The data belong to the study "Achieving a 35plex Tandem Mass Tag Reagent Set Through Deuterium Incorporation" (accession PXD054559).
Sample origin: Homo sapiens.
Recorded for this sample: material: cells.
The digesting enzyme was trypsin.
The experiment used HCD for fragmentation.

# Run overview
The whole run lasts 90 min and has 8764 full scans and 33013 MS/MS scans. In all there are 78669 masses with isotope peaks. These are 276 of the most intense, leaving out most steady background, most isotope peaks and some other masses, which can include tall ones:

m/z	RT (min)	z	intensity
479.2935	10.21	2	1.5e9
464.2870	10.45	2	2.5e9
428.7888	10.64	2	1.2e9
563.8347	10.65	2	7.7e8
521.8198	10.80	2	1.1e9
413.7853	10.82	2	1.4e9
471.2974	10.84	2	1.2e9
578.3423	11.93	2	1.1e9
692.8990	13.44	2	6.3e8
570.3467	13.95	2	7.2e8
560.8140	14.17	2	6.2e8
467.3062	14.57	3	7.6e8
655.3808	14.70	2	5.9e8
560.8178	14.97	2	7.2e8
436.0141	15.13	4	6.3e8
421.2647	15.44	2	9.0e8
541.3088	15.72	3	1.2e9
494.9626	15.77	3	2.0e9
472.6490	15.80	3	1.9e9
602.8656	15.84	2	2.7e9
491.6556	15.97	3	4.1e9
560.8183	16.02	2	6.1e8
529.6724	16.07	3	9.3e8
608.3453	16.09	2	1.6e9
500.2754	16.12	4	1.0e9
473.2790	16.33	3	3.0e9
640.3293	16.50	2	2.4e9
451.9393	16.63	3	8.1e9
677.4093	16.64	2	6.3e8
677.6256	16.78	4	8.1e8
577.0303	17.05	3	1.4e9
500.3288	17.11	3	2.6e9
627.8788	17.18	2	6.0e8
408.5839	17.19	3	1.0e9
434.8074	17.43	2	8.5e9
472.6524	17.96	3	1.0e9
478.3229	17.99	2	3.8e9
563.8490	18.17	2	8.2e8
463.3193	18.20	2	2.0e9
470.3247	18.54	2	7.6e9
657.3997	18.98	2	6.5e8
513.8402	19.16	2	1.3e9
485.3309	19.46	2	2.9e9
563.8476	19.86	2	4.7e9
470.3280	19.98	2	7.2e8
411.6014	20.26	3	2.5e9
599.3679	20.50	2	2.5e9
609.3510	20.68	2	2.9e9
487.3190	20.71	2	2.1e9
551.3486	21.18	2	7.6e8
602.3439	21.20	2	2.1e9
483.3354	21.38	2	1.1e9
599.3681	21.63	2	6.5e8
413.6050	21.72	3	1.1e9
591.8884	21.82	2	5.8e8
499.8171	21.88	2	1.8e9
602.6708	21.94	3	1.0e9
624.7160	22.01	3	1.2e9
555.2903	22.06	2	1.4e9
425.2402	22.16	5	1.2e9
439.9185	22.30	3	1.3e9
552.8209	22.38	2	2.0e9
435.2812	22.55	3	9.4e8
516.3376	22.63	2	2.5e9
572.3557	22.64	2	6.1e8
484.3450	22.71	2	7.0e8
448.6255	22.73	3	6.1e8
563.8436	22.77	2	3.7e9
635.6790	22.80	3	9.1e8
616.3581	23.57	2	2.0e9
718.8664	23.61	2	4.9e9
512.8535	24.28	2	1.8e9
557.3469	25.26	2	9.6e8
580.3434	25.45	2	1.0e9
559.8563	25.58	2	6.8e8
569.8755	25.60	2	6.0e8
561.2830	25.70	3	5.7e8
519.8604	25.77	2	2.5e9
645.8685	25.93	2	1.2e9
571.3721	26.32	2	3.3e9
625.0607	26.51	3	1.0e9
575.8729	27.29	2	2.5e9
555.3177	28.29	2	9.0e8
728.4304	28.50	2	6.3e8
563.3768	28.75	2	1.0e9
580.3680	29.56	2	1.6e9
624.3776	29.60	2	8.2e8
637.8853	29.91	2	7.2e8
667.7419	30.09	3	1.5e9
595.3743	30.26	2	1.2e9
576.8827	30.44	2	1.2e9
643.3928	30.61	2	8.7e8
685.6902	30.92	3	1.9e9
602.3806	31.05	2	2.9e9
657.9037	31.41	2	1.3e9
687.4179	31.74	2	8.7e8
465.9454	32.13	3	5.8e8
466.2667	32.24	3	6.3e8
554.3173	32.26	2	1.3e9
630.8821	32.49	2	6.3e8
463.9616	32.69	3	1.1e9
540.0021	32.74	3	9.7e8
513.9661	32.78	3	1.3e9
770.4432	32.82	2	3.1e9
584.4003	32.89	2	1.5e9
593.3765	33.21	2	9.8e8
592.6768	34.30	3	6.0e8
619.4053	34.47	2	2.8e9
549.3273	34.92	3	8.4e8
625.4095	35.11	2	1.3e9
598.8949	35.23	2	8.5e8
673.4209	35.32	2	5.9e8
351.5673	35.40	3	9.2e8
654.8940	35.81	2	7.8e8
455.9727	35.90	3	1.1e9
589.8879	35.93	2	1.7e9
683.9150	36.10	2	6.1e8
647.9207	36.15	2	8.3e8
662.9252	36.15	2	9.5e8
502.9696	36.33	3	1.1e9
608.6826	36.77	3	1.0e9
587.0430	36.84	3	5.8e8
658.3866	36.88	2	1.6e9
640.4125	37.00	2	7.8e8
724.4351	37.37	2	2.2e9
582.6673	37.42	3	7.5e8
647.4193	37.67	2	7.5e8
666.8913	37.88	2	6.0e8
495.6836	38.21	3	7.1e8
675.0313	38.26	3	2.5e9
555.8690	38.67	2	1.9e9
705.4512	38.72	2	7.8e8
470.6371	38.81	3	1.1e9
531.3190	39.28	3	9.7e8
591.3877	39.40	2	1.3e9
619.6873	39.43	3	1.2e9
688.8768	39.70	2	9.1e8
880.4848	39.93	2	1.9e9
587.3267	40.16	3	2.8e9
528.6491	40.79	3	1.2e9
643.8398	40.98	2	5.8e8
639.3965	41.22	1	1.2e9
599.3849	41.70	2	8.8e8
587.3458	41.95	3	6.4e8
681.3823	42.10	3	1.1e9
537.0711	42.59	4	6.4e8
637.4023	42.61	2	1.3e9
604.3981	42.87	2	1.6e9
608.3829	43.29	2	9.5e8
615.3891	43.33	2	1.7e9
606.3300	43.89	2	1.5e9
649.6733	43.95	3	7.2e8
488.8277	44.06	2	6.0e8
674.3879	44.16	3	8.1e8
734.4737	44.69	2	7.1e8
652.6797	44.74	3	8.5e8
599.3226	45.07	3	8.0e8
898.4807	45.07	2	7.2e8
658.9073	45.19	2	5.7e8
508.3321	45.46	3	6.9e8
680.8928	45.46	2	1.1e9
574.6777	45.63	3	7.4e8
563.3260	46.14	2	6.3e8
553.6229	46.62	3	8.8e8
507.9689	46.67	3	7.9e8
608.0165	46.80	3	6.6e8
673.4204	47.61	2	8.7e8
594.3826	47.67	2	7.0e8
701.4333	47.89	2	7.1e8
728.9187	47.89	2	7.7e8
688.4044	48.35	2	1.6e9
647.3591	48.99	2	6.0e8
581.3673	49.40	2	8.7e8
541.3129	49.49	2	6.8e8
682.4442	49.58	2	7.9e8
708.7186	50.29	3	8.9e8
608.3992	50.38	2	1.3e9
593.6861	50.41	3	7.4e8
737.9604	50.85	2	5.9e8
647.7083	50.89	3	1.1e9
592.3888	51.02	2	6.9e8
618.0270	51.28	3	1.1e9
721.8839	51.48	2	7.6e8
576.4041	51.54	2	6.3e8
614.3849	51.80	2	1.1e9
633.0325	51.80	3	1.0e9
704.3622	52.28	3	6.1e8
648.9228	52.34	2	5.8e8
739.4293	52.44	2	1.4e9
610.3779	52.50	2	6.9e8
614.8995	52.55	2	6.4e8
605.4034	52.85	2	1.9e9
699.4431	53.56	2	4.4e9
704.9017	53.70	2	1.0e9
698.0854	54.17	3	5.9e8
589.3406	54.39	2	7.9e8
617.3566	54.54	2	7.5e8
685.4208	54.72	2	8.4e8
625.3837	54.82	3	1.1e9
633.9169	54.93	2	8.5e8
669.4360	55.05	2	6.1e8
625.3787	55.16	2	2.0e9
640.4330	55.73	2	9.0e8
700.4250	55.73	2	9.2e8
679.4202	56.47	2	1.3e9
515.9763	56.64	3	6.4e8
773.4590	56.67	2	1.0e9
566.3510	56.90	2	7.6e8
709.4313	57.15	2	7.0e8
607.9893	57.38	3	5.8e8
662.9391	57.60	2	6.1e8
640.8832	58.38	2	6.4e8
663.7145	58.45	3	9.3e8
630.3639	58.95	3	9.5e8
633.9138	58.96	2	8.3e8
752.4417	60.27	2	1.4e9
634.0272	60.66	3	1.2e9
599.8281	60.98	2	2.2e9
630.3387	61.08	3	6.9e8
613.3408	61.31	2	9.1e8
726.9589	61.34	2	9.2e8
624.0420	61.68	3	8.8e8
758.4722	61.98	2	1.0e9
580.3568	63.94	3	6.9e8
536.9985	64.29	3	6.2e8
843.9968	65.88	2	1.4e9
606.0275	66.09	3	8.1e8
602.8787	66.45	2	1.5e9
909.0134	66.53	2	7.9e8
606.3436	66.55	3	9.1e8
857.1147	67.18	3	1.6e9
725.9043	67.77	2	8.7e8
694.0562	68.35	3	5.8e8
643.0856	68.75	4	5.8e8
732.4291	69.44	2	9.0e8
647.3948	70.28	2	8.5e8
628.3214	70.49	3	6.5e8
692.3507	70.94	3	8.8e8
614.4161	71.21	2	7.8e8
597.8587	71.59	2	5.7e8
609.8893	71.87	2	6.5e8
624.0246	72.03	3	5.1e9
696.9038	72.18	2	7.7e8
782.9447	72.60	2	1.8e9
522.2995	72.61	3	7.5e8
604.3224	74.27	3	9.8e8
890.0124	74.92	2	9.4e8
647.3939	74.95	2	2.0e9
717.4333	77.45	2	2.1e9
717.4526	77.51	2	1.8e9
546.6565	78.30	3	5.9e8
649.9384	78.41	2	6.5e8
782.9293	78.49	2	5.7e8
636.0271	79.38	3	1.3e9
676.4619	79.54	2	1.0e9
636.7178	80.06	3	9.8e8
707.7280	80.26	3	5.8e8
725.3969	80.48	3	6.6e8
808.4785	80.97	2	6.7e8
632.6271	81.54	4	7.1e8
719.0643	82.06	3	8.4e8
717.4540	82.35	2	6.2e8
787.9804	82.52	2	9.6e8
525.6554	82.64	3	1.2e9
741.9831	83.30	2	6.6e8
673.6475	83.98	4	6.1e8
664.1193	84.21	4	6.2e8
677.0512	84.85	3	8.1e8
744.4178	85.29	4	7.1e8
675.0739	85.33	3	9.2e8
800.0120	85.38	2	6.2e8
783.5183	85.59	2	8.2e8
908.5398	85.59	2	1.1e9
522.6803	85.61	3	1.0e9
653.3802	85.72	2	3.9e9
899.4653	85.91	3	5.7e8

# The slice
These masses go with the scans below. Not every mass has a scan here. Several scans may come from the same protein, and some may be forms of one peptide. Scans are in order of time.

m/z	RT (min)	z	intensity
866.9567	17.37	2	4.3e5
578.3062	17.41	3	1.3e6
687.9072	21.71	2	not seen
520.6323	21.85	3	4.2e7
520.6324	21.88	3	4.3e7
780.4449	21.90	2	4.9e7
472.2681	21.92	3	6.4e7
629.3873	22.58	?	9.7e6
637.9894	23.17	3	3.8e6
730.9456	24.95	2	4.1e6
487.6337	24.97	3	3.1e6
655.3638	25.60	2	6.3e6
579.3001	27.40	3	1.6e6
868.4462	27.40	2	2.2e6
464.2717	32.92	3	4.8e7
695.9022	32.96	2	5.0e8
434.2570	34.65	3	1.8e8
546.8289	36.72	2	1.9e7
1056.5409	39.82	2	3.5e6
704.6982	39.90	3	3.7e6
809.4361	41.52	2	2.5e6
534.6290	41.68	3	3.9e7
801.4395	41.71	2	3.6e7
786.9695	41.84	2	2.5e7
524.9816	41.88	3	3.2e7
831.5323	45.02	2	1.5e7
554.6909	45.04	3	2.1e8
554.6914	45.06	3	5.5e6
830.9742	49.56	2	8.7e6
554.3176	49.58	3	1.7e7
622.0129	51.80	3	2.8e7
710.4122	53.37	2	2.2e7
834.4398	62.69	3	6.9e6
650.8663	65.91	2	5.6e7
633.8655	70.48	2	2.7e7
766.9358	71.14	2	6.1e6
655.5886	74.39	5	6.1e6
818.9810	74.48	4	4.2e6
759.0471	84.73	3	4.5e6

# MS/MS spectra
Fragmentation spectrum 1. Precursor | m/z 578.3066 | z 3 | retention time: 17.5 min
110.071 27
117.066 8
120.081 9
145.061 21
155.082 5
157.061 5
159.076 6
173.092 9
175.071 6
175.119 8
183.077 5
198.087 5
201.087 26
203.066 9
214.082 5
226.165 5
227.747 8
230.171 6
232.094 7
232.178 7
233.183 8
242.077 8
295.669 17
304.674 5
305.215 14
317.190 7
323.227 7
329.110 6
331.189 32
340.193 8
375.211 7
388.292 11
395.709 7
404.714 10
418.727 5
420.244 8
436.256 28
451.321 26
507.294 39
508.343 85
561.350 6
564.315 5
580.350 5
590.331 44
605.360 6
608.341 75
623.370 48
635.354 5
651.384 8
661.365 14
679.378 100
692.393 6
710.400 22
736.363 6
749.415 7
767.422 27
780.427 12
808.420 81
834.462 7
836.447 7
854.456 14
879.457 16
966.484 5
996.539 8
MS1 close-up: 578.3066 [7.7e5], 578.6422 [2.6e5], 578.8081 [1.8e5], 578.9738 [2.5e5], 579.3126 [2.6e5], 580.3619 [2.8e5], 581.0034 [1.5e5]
Match: (+304.21)-MATAEASGSDGK(+304.21)
Est. probability: 99%
Competing matches: -
Protein: Cytochrome b5 type B (CYB5B, O43169)
Peaks accounted for:
  117.066 int SG-CO
  145.061 int SG
  155.082 int AT-H2O
  159.076 int AS
  173.092 int AT
  175.071 int SD-CO
  183.077 int AE-H2O
  201.087 int AE
  203.066 int SD
  214.082 int SGS-H2O
  226.165 y1 2+
  232.094 int SGS
  305.215 whole tag
  375.211 y5-H2O 2+
  418.727 y6-H2O 2+
  436.256 b1
  451.321 y1
  507.294 b2
  508.343 y2
  580.350 a3
  590.331 b3-H2O
  605.360 y3-H2O
  608.341 b3
  623.370 y3
  651.384 a4
  661.365 b4-H2O
  679.378 b4
  692.393 y4-H2O
  710.400 y4
  749.415 y5-H2O
  767.422 y5
  780.427 a5
  808.420 b5
  836.447 y6-H2O
  854.456 y6
  879.457 b6
  966.484 b7

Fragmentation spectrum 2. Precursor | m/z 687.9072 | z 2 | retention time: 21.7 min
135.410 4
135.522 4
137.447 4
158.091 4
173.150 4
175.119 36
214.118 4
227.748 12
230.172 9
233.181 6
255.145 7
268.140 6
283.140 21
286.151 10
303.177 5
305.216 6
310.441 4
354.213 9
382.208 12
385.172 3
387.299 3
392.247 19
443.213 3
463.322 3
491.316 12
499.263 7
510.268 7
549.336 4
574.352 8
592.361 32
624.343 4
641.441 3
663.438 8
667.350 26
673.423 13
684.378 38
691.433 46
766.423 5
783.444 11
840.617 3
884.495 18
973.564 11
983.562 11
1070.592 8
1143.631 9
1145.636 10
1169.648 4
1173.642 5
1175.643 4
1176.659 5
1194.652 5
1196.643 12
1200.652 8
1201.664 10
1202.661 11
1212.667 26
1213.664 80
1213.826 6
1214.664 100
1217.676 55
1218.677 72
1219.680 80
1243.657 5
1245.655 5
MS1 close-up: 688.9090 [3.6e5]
Match: (+304.21)-SVTVPANVQR
Est. probability: 99%
Competing matches: -
Protein: Aminoacyl tRNA synthase complex-interacting multifunctional protein 2 (AIMP2, Q13155)
Peaks accounted for:
  158.091 y1-NH3
  175.119 y1
  283.140 int PAN
  286.151 y2-NH3
  303.177 y2
  305.216 whole tag
  382.208 int VPAN
  392.247 b1
  463.322 a2
  491.316 b2
  499.263 y4-NH3
  510.268 int PANVQ
  574.352 b3-H2O
  592.361 b3
  663.438 a4
  667.350 y6-NH3
  673.423 b4-H2O
  684.378 y6
  691.433 b4
  766.423 y7-NH3
  783.444 y7
  884.495 y8
  973.564 b7
  983.562 y9

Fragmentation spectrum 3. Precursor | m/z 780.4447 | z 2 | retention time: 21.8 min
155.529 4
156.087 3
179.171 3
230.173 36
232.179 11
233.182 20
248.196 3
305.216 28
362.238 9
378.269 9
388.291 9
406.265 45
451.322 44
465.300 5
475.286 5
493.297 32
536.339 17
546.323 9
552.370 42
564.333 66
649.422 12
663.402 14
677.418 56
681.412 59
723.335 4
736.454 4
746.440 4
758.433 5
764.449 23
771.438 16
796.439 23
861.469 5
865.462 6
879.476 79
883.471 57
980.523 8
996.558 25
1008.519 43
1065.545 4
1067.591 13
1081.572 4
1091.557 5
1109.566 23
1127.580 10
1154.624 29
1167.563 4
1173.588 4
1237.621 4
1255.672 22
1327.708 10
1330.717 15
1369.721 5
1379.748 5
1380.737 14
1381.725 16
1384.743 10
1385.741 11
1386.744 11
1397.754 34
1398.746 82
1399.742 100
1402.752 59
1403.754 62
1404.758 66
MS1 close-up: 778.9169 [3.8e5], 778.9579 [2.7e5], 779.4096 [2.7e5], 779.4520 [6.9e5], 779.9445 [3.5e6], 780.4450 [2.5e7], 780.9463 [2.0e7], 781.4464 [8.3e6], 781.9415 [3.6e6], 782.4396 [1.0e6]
Match: (+304.21)-TSALSDETK(+304.21)
Est. probability: 99%
Competing matches: -
Protein: DNA-dependent protein kinase catalytic subunit (PRKDC, P78527)
Peaks accounted for:
  305.216 whole tag
  378.269 a1
  406.265 b1
  451.322 y1
  465.300 a2
  475.286 b2-H2O
  493.297 b2
  536.339 a3
  546.323 b3-H2O
  552.370 y2
  564.333 b3
  649.422 a4
  663.402 y3-H2O
  677.418 b4
  681.412 y3
  736.454 a5
  746.440 b5-H2O
  764.449 b5
  771.438 precursor-H2O 2+
  796.439 y4
  861.469 b6-H2O
  865.462 y5-H2O
  879.476 b6
  883.471 y5
  980.523 a7
  996.558 y6
  1008.519 b7
  1067.591 y7
  1081.572 a8
  1091.557 b8-H2O
  1109.566 b8
  1154.624 y8

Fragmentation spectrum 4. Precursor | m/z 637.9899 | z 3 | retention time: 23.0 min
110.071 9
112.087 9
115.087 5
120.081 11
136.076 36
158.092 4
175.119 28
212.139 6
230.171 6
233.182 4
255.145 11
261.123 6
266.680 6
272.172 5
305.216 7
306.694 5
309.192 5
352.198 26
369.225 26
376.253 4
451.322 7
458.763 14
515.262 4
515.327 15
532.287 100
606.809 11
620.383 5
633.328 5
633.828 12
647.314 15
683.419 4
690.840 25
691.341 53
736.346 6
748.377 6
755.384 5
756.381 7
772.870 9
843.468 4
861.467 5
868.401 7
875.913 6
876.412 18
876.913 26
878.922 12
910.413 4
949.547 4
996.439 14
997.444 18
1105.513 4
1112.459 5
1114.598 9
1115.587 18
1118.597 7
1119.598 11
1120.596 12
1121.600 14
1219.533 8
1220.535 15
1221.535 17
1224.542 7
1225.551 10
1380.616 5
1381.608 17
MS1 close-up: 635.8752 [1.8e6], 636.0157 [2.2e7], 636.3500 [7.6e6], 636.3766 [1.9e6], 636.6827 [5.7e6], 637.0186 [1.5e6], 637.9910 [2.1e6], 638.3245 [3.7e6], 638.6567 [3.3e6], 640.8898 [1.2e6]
Match: (+304.21)-ARPATDSFDDYPPR
Est. probability: 99%
Competing matches: -
Protein: Eukaryotic translation initiation factor 4B (EIF4B, P23588)
Peaks accounted for:
  112.087 imm(R-NH3)
  120.081 imm(F)
  136.076 imm(Y)
  158.092 y1-NH3
  175.119 y1
  255.145 y2-NH3
  261.123 int YP
  266.680 b2 2+
  272.172 y2
  305.216 whole tag
  306.694 b3-NH3 2+
  352.198 y3-NH3
  369.225 y3
  376.253 b1
  458.763 b6 2+
  515.262 y4-NH3
  515.327 b2-NH3
  532.287 y4
  633.328 b9 2+
  647.314 y5
  683.419 b4-NH3
  690.840 b10 2+
  996.439 y8
  1380.616 y12

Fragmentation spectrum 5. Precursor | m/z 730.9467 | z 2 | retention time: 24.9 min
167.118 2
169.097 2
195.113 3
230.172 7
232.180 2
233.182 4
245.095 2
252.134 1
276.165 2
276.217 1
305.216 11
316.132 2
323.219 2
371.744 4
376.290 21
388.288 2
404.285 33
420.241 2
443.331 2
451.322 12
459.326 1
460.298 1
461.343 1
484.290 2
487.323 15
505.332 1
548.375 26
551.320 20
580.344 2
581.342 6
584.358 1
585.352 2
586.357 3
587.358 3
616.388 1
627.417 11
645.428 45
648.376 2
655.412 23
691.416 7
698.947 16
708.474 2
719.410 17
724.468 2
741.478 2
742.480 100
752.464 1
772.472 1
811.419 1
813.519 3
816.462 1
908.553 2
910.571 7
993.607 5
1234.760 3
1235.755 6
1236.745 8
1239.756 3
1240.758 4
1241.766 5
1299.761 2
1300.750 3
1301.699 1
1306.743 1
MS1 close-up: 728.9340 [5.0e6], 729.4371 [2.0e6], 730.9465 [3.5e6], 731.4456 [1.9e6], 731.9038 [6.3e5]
Match: (+304.21)-VM(+15.99)PAPPPK(+304.21)
Est. probability: 99%
Competing matches: -
Protein: Eukaryotic translation initiation factor 4B (EIF4B, P23588)
Peaks accounted for:
  167.118 int PP-CO
  169.097 int PA
  195.113 int PP
  245.095 int M(+15.99)P
  305.216 whole tag
  316.132 int M(+15.99)PA
  371.744 y4 2+
  376.290 a1
  404.285 b1
  451.322 y1
  487.323 b2-CH4SO
  548.375 y2
  551.320 b2
  627.417 y3-H2O
  645.428 y3
  648.376 b3
  655.412 b4-CH4SO
  691.416 a4
  698.947 precursor-CH4SO 2+
  719.410 b4
  724.468 y4-H2O
  742.480 y4
  752.464 b5-CH4SO
  813.519 y5
  816.462 b5
  910.571 y6
  993.607 y7-CH4SO

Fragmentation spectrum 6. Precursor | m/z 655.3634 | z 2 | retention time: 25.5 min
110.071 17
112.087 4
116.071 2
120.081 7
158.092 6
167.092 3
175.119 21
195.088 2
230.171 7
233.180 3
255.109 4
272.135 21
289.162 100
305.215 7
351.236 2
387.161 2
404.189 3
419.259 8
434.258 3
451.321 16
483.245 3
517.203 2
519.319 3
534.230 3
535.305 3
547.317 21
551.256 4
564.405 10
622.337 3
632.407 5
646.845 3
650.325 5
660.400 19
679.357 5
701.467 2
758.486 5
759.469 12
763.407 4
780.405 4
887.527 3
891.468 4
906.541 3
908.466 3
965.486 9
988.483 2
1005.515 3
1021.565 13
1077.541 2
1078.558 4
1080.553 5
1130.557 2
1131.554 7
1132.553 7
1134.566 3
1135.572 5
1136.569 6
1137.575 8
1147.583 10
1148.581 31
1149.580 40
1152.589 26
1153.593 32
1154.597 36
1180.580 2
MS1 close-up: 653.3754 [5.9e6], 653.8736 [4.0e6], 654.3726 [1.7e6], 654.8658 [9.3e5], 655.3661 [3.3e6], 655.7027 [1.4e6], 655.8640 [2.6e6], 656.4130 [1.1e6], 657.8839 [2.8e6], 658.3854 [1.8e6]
Match: (+304.21)-NQIVFDNR
Est. probability: 99%
Competing matches: -
Protein: Protein enabled homolog (ENAH, Q8N8S7)
Peaks accounted for:
  112.087 imm(R-NH3)
  120.081 imm(F)
  158.092 y1-NH3
  175.119 y1
  272.135 y2-NH3
  289.162 y2
  305.215 whole tag
  387.161 y3-NH3
  404.189 y3
  419.259 b1
  519.319 a2
  534.230 y4-NH3
  547.317 b2
  551.256 y4
  632.407 a3
  646.845 precursor-NH3 2+
  650.325 y5
  660.400 b3
  759.469 b4
  763.407 y6
  891.468 y7
  906.541 b5
  1021.565 b6

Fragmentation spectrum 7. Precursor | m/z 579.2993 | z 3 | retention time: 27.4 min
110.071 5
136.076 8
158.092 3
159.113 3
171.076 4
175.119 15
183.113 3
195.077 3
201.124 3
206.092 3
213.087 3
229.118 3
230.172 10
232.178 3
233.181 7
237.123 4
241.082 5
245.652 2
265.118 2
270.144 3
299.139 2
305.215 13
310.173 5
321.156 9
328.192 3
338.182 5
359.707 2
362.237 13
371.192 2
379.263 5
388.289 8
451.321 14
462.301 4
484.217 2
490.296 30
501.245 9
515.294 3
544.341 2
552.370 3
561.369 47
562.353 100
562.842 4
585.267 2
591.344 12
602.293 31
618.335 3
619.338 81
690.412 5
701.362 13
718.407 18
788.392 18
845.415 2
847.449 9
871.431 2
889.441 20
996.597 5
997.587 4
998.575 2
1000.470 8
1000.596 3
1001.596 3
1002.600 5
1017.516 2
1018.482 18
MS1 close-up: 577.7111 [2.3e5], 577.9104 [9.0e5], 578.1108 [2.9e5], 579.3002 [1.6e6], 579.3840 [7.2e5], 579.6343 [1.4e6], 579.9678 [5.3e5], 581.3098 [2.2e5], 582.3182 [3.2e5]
Match: (+304.21)-GQEVETSVTYYR
Est. probability: 99%
Competing matches: -
Protein: Cytochrome b5 type B (CYB5B, O43169)
Peaks accounted for:
  136.076 imm(Y)
  158.092 y1-NH3
  175.119 y1
  183.113 int VT-H2O
  201.124 int VT
  229.118 int EV
  237.123 int TY-CO
  265.118 int TY
  305.215 whole tag
  321.156 y2-NH3
  338.182 y2
  362.237 b1
  462.301 a2
  484.217 y3-NH3
  490.296 b2
  501.245 y3
  585.267 y4-NH3
  591.344 a3
  602.293 y4
  619.338 b3
  690.412 a4
  701.362 y5
  718.407 b4
  788.392 y6
  847.449 b5
  871.431 y7-H2O
  889.441 y7
  1000.470 y8-H2O
  1017.516 b7-H2O
  1018.482 y8

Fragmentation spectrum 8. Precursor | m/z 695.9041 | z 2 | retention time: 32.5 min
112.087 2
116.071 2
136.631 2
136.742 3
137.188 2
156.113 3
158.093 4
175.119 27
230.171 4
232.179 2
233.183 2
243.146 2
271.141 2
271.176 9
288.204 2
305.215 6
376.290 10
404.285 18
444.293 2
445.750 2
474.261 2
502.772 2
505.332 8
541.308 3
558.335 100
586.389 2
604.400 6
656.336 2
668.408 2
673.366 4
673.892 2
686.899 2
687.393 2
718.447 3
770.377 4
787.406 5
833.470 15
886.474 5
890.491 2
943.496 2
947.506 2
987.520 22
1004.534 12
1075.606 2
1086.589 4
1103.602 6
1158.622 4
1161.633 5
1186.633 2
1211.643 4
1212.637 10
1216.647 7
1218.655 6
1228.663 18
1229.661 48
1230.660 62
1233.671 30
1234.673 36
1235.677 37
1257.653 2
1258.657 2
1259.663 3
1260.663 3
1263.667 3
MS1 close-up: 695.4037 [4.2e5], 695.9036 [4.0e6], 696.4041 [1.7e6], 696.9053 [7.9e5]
Match: (+304.21)-VTVNDGGGVLR
Est. probability: 99%
Competing matches: -
Protein: UDP-GalNAc:beta-1,3-N-acetylgalactosaminyltransferase 2 (B3GALNT2, Q8NCR0)
Peaks accounted for:
  112.087 imm(R-NH3)
  158.093 y1-NH3
  175.119 y1
  271.141 int GGGV
  271.176 y2-NH3
  288.204 y2
  305.215 whole tag
  376.290 a1
  404.285 b1
  444.293 y4
  505.332 b2
  541.308 y6-NH3
  558.335 y6
  586.389 b3-H2O
  604.400 b3
  656.336 y7-NH3
  673.366 y7
  686.899 precursor-H2O 2+
  687.393 precursor-NH3 2+
  718.447 b4
  770.377 y8-NH3
  787.406 y8
  833.470 b5
  886.474 y9
  890.491 b6
  947.506 b7
  987.520 y10
  1004.534 b8
  1075.606 a9
  1103.602 b9

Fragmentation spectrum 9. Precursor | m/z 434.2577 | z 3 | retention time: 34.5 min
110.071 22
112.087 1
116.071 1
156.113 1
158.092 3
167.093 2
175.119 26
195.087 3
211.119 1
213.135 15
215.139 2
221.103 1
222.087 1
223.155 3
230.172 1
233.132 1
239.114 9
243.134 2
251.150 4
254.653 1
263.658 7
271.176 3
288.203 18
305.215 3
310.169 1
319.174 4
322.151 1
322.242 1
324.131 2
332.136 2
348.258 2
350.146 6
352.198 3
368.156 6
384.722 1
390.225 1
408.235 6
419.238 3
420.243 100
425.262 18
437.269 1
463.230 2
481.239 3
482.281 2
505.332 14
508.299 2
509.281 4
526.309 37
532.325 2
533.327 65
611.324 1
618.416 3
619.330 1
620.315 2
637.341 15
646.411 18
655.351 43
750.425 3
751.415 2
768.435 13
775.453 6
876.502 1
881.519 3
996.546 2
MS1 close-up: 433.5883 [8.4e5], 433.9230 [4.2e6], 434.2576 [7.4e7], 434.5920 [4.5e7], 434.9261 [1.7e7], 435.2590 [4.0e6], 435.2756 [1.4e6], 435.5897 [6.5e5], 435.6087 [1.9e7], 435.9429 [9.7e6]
Match: (+304.21)-DILETHLR
Est. probability: 99%
Competing matches: -
Protein: DNA-dependent protein kinase catalytic subunit (PRKDC, P78527)
Peaks accounted for:
  110.071 imm(H)
  112.087 imm(R-NH3)
  158.092 y1-NH3
  175.119 y1
  211.119 int TH-CO
  213.135 y3 2+
  215.139 int LE-CO
  221.103 int TH-H2O
  223.155 int HL-CO
  239.114 int TH
  243.134 int LE
  251.150 int HL
  254.653 y4-H2O 2+
  263.658 y4 2+
  271.176 y2-NH3
  288.203 y2
  305.215 whole tag
  319.174 y5-H2O 2+
  350.146 int ETH-H2O
  352.198 int THL
  368.156 int ETH
  384.722 y6 2+
  408.235 y3-NH3
  420.243 b1
  425.262 y3
  481.239 int LETH
  505.332 a2
  508.299 y4-H2O
  509.281 y4-NH3
  526.309 y4
  533.327 b2
  618.416 a3
  637.341 y5-H2O
  646.411 b3
  655.351 y5
  750.425 y6-H2O
  751.415 y6-NH3
  768.435 y6
  775.453 b4
  876.502 b5
  881.519 y7

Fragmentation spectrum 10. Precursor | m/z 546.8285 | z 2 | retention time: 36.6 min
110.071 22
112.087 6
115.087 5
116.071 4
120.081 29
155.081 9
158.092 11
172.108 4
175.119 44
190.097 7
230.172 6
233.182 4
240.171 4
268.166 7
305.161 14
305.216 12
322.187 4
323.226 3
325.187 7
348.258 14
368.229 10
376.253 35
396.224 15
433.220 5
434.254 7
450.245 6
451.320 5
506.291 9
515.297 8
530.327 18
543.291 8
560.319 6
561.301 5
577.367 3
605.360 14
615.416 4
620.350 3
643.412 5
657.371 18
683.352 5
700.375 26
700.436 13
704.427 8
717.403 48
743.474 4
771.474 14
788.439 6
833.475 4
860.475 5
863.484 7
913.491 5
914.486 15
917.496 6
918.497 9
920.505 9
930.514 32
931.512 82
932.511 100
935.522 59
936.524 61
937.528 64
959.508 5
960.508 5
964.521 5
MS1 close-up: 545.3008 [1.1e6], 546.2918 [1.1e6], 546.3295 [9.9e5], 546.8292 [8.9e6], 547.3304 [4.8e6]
Match: (+304.21)-APGLGAFR
Est. probability: 99%
Competing matches: -
Protein: DNA-dependent protein kinase catalytic subunit (PRKDC, P78527)
Peaks accounted for:
  112.087 imm(R-NH3)
  120.081 imm(F)
  158.092 y1-NH3
  175.119 y1
  268.166 int PGL
  305.161 y2-NH3
  305.216 whole tag
  322.187 y2
  325.187 int PGLG
  348.258 a1
  376.253 b1
  396.224 int PGLGA
  433.220 y4-NH3
  450.245 y4
  530.327 b3
  543.291 int PGLGAF
  615.416 a4
  620.350 y6
  643.412 b4
  700.375 y7-NH3
  700.436 b5
  717.403 y7
  743.474 a6
  771.474 b6

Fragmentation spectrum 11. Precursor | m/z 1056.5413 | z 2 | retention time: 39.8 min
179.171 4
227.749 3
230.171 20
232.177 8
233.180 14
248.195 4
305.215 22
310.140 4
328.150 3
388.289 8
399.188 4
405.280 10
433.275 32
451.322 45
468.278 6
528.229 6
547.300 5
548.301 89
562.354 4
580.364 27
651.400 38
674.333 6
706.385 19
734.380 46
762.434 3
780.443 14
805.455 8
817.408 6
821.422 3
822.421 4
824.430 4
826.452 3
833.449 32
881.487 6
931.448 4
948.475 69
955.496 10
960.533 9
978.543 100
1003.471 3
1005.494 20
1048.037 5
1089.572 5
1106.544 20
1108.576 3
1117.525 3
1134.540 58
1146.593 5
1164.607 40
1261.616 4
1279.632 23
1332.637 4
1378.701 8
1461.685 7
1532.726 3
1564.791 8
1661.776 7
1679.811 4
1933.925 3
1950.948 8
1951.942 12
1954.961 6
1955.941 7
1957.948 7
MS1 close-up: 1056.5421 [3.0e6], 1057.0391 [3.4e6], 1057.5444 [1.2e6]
Match: (+304.21)-QDWVDGEPTEAEK(+304.21)
Est. probability: 99%
Competing matches: -
Protein: DNA-dependent protein kinase catalytic subunit (PRKDC, P78527)
Peaks accounted for:
  305.215 whole tag
  310.140 int EPT-H2O
  328.150 int EPT
  399.188 int PTEA
  405.280 a1
  433.275 b1
  451.322 y1
  528.229 int PTEAE
  548.301 b2
  562.354 y2-H2O
  580.364 y2
  651.400 y3
  706.385 a3
  734.380 b3
  762.434 y4-H2O
  780.443 y4
  805.455 a4
  833.449 b4
  881.487 y5
  931.448 b5-NH3
  948.475 b5
  960.533 y6-H2O
  978.543 y6
  1005.494 b6
  1048.037 precursor-NH3 2+
  1089.572 y7-H2O
  1106.544 a7
  1134.540 b7
  1146.593 y8-H2O
  1164.607 y8
  1261.616 y9-H2O
  1279.632 y9
  1332.637 b9
  1378.701 y10
  1461.685 b10
  1532.726 b11
  1564.791 y11
  1661.776 b12
  1679.811 y12

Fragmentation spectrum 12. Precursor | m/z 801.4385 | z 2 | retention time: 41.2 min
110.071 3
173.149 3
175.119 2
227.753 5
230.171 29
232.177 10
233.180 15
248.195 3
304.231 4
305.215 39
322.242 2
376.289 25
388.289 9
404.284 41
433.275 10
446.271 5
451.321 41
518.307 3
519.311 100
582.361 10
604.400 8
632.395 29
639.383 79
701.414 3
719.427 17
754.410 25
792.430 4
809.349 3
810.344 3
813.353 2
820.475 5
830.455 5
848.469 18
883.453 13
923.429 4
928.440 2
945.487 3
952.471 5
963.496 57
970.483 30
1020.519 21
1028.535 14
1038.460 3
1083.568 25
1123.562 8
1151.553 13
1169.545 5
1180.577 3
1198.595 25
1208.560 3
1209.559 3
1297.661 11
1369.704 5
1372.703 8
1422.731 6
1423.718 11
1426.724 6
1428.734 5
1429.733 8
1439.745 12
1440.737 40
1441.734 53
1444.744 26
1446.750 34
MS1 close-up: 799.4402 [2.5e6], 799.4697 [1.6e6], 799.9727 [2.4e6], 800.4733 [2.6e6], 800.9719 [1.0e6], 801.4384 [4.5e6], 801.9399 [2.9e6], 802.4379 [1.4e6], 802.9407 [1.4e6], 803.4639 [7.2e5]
Match: (+304.21)-VDISEDGMK(+304.21)
Est. probability: 99%
Competing matches: -
Protein: Replication factor C subunit 5 (RFC5, P40937)
Peaks accounted for:
  305.215 whole tag
  376.289 a1
  404.284 b1
  451.321 y1
  519.311 b2
  582.361 y2
  604.400 a3
  632.395 b3
  639.383 y3
  701.414 b4-H2O
  719.427 b4
  754.410 y4
  792.430 precursor-H2O 2+
  820.475 a5
  830.455 b5-H2O
  848.469 b5
  883.453 y5
  945.487 b6-H2O
  952.471 y6-H2O
  963.496 b6
  970.483 y6
  1020.519 b7
  1083.568 y7
  1123.562 a8
  1151.553 b8
  1180.577 y8-H2O
  1198.595 y8

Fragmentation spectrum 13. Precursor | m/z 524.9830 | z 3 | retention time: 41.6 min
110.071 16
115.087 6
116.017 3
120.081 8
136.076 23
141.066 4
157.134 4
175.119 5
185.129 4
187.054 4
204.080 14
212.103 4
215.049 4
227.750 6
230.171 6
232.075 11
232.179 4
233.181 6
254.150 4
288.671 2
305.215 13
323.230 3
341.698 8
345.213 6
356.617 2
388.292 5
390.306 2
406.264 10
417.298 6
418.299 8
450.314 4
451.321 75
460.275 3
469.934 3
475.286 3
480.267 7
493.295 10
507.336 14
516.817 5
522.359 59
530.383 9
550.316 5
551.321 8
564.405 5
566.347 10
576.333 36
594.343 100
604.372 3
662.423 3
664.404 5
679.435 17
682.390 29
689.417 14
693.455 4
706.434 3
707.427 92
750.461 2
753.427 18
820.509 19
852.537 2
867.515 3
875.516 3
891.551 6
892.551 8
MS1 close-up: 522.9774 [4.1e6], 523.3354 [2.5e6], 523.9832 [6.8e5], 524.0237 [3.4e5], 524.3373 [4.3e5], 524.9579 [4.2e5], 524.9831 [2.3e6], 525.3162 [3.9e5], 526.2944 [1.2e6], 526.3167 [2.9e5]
Match: (+304.21)-TSTILAC(+57.02)AK(+304.21)
Est. probability: 99%
Competing matches: -
Protein: Replication factor C subunit 5 (RFC5, P40937)
Peaks accounted for:
  157.134 int LA-CO
  185.129 int LA
  204.080 int AC(+57.02)-CO
  232.075 int AC(+57.02)
  305.215 whole tag
  341.698 y3 2+
  406.264 b1
  451.321 y1
  475.286 b2-H2O
  493.295 b2
  522.359 y2
  566.347 a3
  576.333 b3-H2O
  594.343 b3
  679.435 a4
  682.390 y3
  689.417 b4-H2O
  707.427 b4
  753.427 y4
  820.509 b5
  891.551 b6

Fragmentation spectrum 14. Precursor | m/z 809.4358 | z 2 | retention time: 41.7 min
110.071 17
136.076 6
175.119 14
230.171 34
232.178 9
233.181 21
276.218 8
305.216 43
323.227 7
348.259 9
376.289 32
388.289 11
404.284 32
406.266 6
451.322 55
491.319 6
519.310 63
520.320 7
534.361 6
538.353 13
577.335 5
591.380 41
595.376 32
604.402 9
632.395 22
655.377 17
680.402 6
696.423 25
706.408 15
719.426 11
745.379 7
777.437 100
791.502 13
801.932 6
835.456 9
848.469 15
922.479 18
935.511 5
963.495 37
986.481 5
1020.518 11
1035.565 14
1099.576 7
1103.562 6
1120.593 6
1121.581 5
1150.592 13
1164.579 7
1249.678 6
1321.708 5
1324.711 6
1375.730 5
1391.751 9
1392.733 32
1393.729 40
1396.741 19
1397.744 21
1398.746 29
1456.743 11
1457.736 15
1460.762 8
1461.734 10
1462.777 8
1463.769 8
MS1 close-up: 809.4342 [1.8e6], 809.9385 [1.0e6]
Against scan 12, this peptide measures about 15.99 Da heavier. Recurring here: scan 12's b1, b2, b3, b4, b5, b6, b7 and y1. Shifted by that mass: that scan's y3 to 655.377, y6 to 986.481.
Match: (+304.21)-VDISEDGM(+15.99)K(+304.21)
Est. probability: 99%
Competing matches: -
Protein: Replication factor C subunit 5 (RFC5, P40937)
Peaks accounted for:
  305.216 whole tag
  376.289 a1
  404.284 b1
  451.322 y1
  491.319 a2
  519.310 b2
  534.361 y2-CH4SO
  591.380 y3-CH4SO
  604.402 a3
  632.395 b3
  655.377 y3
  706.408 y4-CH4SO
  719.426 b4
  777.437 precursor-CH4SO 2+
  848.469 b5
  922.479 y6-CH4SO
  963.495 b6
  986.481 y6
  1020.518 b7
  1035.565 y7-CH4SO
  1103.562 b8-CH4SO
  1150.592 y8-CH4SO

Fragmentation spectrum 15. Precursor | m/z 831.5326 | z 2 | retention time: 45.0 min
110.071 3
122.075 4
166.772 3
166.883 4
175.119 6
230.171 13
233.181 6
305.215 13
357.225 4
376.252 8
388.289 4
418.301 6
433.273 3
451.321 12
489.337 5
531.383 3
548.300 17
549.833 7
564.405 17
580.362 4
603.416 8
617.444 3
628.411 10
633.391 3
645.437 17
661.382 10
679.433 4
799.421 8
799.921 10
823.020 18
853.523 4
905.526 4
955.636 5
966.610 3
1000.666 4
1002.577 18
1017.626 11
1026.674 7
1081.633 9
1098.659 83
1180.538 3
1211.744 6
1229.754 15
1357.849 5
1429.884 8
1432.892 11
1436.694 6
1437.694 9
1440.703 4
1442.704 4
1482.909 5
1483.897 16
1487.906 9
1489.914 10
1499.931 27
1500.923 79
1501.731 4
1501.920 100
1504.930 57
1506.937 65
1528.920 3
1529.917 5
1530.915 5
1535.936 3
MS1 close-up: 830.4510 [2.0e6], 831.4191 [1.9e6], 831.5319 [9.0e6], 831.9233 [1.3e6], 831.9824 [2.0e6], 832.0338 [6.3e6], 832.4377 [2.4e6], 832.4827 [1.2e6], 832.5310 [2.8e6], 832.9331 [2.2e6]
Match: (+304.21)-AIRPQIDLK(+304.21)
Est. probability: 99%
Competing matches: -
Protein: DNA-dependent protein kinase catalytic subunit (PRKDC, P78527)
Peaks accounted for:
  305.215 whole tag
  376.252 b1
  451.321 y1
  489.337 b2
  549.833 b7 2+
  564.405 y2
  617.444 a3
  628.411 b3-NH3
  645.437 b3
  679.433 y3
  823.020 precursor-NH3 2+
  853.523 b5-NH3
  966.610 b6-NH3
  1017.626 y6
  1081.633 b7-NH3
  1098.659 b7
  1211.744 b8

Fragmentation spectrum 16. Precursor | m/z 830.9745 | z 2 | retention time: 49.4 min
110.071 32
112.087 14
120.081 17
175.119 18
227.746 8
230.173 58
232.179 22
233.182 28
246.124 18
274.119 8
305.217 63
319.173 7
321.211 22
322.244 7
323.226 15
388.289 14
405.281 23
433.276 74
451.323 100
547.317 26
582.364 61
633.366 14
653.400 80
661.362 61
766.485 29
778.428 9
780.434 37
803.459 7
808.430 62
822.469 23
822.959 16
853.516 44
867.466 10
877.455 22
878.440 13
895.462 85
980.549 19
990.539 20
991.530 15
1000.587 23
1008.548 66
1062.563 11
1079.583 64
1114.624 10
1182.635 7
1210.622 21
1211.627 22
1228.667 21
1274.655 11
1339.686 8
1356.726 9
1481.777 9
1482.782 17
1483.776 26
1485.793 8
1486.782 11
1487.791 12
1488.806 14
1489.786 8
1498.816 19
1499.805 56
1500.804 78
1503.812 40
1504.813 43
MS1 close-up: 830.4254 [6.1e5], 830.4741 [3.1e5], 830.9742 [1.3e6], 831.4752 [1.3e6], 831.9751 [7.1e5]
Match: (+304.21)-QNNFSLAMK(+304.21)
Est. probability: 99%
Competing matches: -
Protein: DNA-dependent protein kinase catalytic subunit (PRKDC, P78527)
Peaks accounted for:
  120.081 imm(F)
  305.217 whole tag
  405.281 a1
  433.276 b1
  451.323 y1
  547.317 b2
  582.364 y2
  633.366 a3
  653.400 y3
  661.362 b3
  766.485 y4
  780.434 a4
  808.430 b4
  853.516 y5
  867.466 a5
  877.455 b5-H2O
  878.440 b5-NH3
  895.462 b5
  980.549 a6
  990.539 b6-H2O
  1000.587 y6
  1008.548 b6
  1062.563 b7-NH3
  1079.583 b7
  1114.624 y7
  1182.635 a8
  1210.622 b8
  1211.627 b8 13C
  1228.667 y8

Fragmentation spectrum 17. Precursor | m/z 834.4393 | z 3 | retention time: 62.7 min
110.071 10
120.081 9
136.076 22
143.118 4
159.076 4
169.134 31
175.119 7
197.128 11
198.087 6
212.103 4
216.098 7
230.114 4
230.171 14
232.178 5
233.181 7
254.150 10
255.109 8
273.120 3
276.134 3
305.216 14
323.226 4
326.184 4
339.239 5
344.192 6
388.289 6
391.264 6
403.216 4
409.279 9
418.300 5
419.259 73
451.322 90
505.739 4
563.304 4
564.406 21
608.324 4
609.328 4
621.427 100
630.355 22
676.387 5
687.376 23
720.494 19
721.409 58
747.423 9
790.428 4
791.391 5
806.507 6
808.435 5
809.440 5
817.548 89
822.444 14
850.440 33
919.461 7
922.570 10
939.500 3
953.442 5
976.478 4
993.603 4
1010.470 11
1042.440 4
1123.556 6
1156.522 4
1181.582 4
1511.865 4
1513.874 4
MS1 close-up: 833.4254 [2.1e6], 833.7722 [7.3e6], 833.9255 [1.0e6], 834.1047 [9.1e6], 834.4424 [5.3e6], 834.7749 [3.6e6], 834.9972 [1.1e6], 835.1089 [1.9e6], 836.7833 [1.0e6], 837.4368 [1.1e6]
Match: (+304.21)-NPNGYCGLGGTGVSCPVGIK(+304.21)
Est. probability: 90%
Competing matches: -
Protein: Mitochondrial peptide methionine sulfoxide reductase (MSRA, Q9UJ68)
Peaks accounted for:
  136.076 imm(Y)
  159.076 int GT
  169.134 int PV-CO
  197.128 int PV
  198.087 int GGT-H2O
  212.103 int PN
  216.098 int GGT
  254.150 int PVG
  273.120 int GGTG
  305.216 whole tag
  391.264 a1
  409.279 y5 2+
  419.259 b1
  451.322 y1
  564.406 y2
  621.427 y3
  630.355 b3
  687.376 b4
  720.494 y4
  817.548 y5
  822.444 a5
  850.440 b5
  953.442 b6
  1010.470 b7
  1123.556 b8

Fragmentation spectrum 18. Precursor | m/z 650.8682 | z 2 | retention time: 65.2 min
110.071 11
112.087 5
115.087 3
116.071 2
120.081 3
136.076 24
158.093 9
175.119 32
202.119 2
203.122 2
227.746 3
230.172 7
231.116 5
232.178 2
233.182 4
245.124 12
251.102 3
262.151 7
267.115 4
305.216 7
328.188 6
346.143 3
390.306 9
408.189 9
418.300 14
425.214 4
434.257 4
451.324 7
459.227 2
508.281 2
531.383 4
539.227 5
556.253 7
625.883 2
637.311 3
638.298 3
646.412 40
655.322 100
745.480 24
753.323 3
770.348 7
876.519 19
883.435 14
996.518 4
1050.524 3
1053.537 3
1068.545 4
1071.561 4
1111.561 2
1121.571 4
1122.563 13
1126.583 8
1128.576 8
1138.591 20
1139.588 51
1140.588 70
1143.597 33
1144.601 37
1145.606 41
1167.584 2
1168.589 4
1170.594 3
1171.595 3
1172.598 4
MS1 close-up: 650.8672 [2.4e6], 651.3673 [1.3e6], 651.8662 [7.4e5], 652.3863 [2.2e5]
Match: (+304.21)-ILDVMYSR
Est. probability: 99%
Competing matches: -
Protein: DNA-dependent protein kinase catalytic subunit (PRKDC, P78527)
Peaks accounted for:
  112.087 imm(R-NH3)
  136.076 imm(Y)
  158.093 y1-NH3
  175.119 y1
  203.122 int VM-CO
  231.116 int VM
  245.124 y2-NH3
  251.102 int YS
  262.151 y2
  305.216 whole tag
  328.188 int LDV
  346.143 int DVM
  390.306 a1
  408.189 y3-NH3
  418.300 b1
  425.214 y3
  459.227 int LDVM
  531.383 b2
  539.227 y4-NH3
  556.253 y4
  637.311 y5-H2O
  638.298 y5-NH3
  646.412 b3
  655.322 y5
  745.480 b4
  753.323 y6-NH3
  770.348 y6
  876.519 b5
  883.435 y7

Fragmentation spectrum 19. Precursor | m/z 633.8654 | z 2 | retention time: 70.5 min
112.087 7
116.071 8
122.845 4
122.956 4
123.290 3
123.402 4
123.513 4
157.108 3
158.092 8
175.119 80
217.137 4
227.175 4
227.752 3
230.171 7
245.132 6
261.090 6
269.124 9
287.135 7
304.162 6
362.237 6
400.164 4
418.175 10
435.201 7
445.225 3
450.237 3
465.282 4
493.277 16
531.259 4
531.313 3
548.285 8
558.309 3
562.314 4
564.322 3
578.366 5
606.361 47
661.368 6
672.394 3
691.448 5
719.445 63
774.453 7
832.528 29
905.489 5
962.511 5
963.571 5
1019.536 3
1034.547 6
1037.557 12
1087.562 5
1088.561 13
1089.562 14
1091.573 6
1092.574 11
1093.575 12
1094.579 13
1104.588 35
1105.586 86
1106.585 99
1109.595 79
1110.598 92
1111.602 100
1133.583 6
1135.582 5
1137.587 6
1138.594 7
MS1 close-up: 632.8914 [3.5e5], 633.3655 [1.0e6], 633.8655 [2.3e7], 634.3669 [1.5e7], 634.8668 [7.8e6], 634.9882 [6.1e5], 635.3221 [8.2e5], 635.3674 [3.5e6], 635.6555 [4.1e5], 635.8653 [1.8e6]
Match: (+304.21)-GMLLLMER
Est. probability: 99%
Competing matches: -
Protein: MAU2 chromatid cohesion factor homolog (MAU2, Q9Y6X3)
Peaks accounted for:
  112.087 imm(R-NH3)
  157.108 y1-H2O
  158.092 y1-NH3
  175.119 y1
  287.135 y2-NH3
  304.162 y2
  362.237 b1
  418.175 y3-NH3
  435.201 y3
  465.282 a2
  493.277 b2
  531.259 y4-NH3
  548.285 y4
  578.366 a3
  606.361 b3
  661.368 y5
  691.448 a4
  719.445 b4
  774.453 y6
  832.528 b5
  905.489 y7
  963.571 b6

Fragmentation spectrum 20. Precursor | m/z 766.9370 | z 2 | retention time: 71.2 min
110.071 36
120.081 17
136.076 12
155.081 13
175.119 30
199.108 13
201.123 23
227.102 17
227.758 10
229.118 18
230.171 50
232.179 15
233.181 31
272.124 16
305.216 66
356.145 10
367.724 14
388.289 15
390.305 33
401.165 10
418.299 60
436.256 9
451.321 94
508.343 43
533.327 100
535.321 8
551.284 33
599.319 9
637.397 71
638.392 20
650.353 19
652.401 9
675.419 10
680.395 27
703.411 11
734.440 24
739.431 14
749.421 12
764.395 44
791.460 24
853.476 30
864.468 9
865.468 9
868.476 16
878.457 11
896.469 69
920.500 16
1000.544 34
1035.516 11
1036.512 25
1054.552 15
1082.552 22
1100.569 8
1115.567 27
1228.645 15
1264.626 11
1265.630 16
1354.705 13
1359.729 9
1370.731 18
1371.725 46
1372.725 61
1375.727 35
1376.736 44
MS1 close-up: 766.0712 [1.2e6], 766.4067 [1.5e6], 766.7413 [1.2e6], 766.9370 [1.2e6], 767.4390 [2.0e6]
Match: (+304.21)-IDFSEWK(+304.21)
Est. probability: 95%
Competing matches: -
Protein: E3 ubiquitin-protein ligase MGRN1 (MGRN1, O60291)
Peaks accounted for:
  120.081 imm(F)
  305.216 whole tag
  390.305 a1
  418.299 b1
  451.321 y1
  533.327 b2
  637.397 y2
  652.401 a3
  680.395 b3
  749.421 b4-H2O
  853.476 y4
  868.476 a5
  878.457 b5-H2O
  896.469 b5
  1000.544 y5
  1054.552 a6
  1082.552 b6
  1115.567 y6
Probably co-isolated: (+304.21)-MDVNVGDIDIEGPEGK(+304.21) (3+, m/z 766.07): y2 508.343, b2 551.284, b3 650.353, y4 734.440, b4 764.395, y5 791.460, y6 920.500, b7 1035.516

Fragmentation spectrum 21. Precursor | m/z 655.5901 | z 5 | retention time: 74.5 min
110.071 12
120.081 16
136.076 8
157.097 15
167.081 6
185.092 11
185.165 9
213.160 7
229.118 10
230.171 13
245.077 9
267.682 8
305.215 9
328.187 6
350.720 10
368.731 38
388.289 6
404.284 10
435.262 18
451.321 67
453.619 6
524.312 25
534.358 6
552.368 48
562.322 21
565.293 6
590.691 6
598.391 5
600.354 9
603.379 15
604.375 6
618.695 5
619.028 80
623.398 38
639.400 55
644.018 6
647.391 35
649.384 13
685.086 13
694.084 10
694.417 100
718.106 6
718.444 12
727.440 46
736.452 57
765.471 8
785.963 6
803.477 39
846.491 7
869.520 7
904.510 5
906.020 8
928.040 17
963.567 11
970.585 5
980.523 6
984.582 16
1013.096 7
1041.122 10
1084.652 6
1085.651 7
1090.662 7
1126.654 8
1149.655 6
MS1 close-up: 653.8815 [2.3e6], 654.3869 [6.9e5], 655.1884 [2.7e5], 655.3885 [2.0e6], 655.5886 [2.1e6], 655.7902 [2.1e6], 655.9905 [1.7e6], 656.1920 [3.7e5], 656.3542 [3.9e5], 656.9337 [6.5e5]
Match: (+304.21)-VPRPDGK(+304.21)PDNLGLLVLDEPSTK(+304.21) via the M+1 peak
Est. probability: 99%
Competing matches: -
Protein: Intraflagellar transport protein 46 homolog (IFT46, Q9NQC8)
Peaks accounted for:
  157.097 int PS-CO
  167.081 int PS-H2O
  185.092 int PS
  185.165 int LV-CO
  213.160 int LV
  229.118 int LD
  245.077 int DE
  267.682 y2-H2O 2+
  305.215 whole tag
  328.187 int VLD
  368.731 y4 2+
  404.284 b1
  435.262 b5 2+
  451.321 y1
  453.619 b7 3+
  524.312 b9 3+
  534.358 y2-H2O
  552.368 y2
  562.322 b10 3+
  619.028 b12 3+
  639.400 y3
  694.417 b14 3+
  718.444 y4-H2O
  727.440 b15 3+
  736.452 y4
  785.963 b9 2+
  803.477 b17 3+
  846.491 b18 3+
  869.520 b5
  928.040 b12 2+
  980.523 y6
  984.582 b13 2+
  1041.122 b14 2+
  1090.662 b15 2+

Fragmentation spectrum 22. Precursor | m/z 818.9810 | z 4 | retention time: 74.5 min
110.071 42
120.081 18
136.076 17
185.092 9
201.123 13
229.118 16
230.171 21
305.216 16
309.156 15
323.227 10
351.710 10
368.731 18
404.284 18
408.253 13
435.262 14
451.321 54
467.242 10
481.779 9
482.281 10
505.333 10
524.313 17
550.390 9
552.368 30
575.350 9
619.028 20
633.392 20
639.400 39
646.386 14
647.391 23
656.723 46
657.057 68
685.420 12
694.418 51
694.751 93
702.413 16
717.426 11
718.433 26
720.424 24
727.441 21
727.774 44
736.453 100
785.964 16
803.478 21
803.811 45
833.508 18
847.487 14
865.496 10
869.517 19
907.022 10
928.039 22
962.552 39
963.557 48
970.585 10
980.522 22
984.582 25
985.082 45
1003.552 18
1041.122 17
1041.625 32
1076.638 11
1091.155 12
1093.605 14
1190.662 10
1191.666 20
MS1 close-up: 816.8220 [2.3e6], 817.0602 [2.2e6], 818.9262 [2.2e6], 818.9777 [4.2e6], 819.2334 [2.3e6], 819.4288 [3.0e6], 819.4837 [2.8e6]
Match: (+304.21)-VPRPDGK(+304.21)PDNLGLLVLDEPSTK(+304.21)
Est. probability: 99%
Competing matches: -
Protein: Intraflagellar transport protein 46 homolog (IFT46, Q9NQC8)
Peaks accounted for:
  185.092 int PS
  201.123 int LD-CO
  229.118 int LD
  305.216 whole tag
  368.731 y4 2+
  404.284 b1
  435.262 b5 2+
  451.321 y1
  524.313 b9 3+
  552.368 y2
  619.028 b12 3+
  639.400 y3
  656.723 b13 3+
  657.057 b13 3+ 13C
  694.418 b14 3+
  694.751 b14 3+ 13C
  702.413 int PDGK(+304.21)
  727.441 b15 3+
  727.774 b15 3+ 13C
  736.453 y4
  785.964 b9 2+
  803.478 b17 3+
  803.811 b17 3+ 13C
  847.487 y5-H2O
  865.496 y5
  869.517 b5
  928.039 b12 2+
  980.522 y6
  984.582 b13 2+
  985.082 b13 2+ 13C
  1041.122 b14 2+
  1041.625 b14 2+ 13C
  1093.605 y7

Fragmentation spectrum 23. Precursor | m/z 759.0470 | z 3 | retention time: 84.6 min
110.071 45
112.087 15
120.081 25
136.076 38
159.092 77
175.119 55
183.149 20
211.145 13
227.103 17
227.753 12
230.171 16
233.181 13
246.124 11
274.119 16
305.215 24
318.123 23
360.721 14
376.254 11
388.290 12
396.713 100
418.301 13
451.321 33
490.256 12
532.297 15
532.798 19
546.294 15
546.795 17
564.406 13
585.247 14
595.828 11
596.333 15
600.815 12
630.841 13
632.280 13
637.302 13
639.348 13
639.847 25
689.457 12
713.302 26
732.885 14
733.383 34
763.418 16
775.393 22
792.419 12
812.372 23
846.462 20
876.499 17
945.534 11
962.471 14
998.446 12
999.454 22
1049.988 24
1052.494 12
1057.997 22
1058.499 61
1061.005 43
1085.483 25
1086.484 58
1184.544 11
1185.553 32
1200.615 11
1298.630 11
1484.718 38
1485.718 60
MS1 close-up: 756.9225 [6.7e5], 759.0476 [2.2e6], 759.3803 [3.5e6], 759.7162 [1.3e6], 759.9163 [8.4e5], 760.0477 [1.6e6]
Match: (+304.21)-TRDDWLVSWVQSYC(+57.02)R
Est. probability: 99%
Competing matches: -
Protein: DNA-dependent protein kinase catalytic subunit (PRKDC, P78527)
Peaks accounted for:
  112.087 imm(R-NH3)
  136.076 imm(Y)
  159.092 imm(W)
  175.119 y1
  305.215 whole tag
  318.123 y2-NH3
  396.713 b4 2+
  546.294 b6 2+
  546.795 b6 2+ 13C
  585.247 y4
  595.828 b7 2+
  596.333 b7 2+ 13C
  639.348 b8 2+
  713.302 y5
  775.393 b4-NH3
  792.419 b4
  812.372 y6
  962.471 b13-NH3 2+
  998.446 y7
  1085.483 y8
  1184.544 y9

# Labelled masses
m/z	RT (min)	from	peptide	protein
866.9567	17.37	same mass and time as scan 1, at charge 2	(+304.21)-MATAEASGSDGK(+304.21)	CYB5B
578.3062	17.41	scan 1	(+304.21)-MATAEASGSDGK(+304.21)	CYB5B
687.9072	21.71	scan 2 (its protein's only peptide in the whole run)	(+304.21)-SVTVPANVQR	AIMP2 (rests on one peptide)
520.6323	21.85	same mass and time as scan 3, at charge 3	(+304.21)-TSALSDETK(+304.21)	PRKDC
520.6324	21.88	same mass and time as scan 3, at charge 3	(+304.21)-TSALSDETK(+304.21)	PRKDC
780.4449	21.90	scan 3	(+304.21)-TSALSDETK(+304.21)	PRKDC
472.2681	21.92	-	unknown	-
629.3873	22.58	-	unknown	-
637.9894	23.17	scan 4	(+304.21)-ARPATDSFDDYPPR	EIF4B
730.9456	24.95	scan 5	(+304.21)-VM(+15.99)PAPPPK(+304.21)	EIF4B
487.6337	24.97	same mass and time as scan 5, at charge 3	(+304.21)-VM(+15.99)PAPPPK(+304.21)	EIF4B
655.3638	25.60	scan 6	(+304.21)-NQIVFDNR	ENAH
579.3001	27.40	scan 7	(+304.21)-GQEVETSVTYYR	CYB5B
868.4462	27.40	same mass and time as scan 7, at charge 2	(+304.21)-GQEVETSVTYYR	CYB5B
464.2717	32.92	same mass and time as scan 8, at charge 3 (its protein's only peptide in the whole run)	(+304.21)-VTVNDGGGVLR	B3GALNT2 (rests on one peptide)
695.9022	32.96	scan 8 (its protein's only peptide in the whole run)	(+304.21)-VTVNDGGGVLR	B3GALNT2 (rests on one peptide)
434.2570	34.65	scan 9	(+304.21)-DILETHLR	PRKDC
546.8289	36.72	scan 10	(+304.21)-APGLGAFR	PRKDC
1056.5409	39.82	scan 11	(+304.21)-QDWVDGEPTEAEK(+304.21)	PRKDC
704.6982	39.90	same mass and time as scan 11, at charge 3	(+304.21)-QDWVDGEPTEAEK(+304.21)	PRKDC
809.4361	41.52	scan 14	(+304.21)-VDISEDGM(+15.99)K(+304.21)	RFC5
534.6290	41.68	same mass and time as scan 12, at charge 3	(+304.21)-VDISEDGMK(+304.21)	RFC5
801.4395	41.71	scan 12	(+304.21)-VDISEDGMK(+304.21)	RFC5
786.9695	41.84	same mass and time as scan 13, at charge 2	(+304.21)-TSTILAC(+57.02)AK(+304.21)	RFC5
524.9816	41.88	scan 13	(+304.21)-TSTILAC(+57.02)AK(+304.21)	RFC5
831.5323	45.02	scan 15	(+304.21)-AIRPQIDLK(+304.21)	PRKDC
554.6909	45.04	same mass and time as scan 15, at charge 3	(+304.21)-AIRPQIDLK(+304.21)	PRKDC
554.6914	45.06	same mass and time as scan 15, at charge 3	(+304.21)-AIRPQIDLK(+304.21)	PRKDC
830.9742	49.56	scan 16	(+304.21)-QNNFSLAMK(+304.21)	PRKDC
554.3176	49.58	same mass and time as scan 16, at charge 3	(+304.21)-QNNFSLAMK(+304.21)	PRKDC
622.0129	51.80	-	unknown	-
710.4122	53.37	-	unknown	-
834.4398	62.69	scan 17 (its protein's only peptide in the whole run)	(+304.21)-NPNGYCGLGGTGVSCPVGIK(+304.21)	MSRA (rests on one peptide)
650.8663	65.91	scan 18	(+304.21)-ILDVMYSR	PRKDC
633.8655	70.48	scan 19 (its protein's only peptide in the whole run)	(+304.21)-GMLLLMER	MAU2 (rests on one peptide)
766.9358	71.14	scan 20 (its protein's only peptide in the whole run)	(+304.21)-IDFSEWK(+304.21)	MGRN1 (rests on one peptide)
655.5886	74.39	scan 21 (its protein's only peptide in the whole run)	(+304.21)-VPRPDGK(+304.21)PDNLGLLVLDEPSTK(+304.21) via the M+1 peak	IFT46 (rests on one peptide)
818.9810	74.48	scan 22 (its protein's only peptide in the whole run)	(+304.21)-VPRPDGK(+304.21)PDNLGLLVLDEPSTK(+304.21)	IFT46 (rests on one peptide)
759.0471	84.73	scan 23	(+304.21)-TRDDWLVSWVQSYC(+57.02)R	PRKDC

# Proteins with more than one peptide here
- Scans 1 and 7: 2 peptides of Cytochrome b5 type B (CYB5B, O43169). These scans cover residues 5-28 of its 150 residues.
- Scans 3, 9, 10, 11, 15, 16, 18 and 23: 8 peptides of DNA-dependent protein kinase catalytic subunit (PRKDC, P78527). These scans cover residues 255-263, 802-810, 1413-1420, 1876-1883, 2979-2991, 3249-3257, 3268-3282 and 3622-3629 of its 4128 residues.
- Scans 4 and 5: 2 peptides of Eukaryotic translation initiation factor 4B (EIF4B, P23588). These scans cover residues 201-214 and 473-480 of its 611 residues.
- Scans 12, 13 and 14: 2 peptides of Replication factor C subunit 5 (RFC5, P40937). These scans cover residues 67-75 and 195-203 of its 340 residues.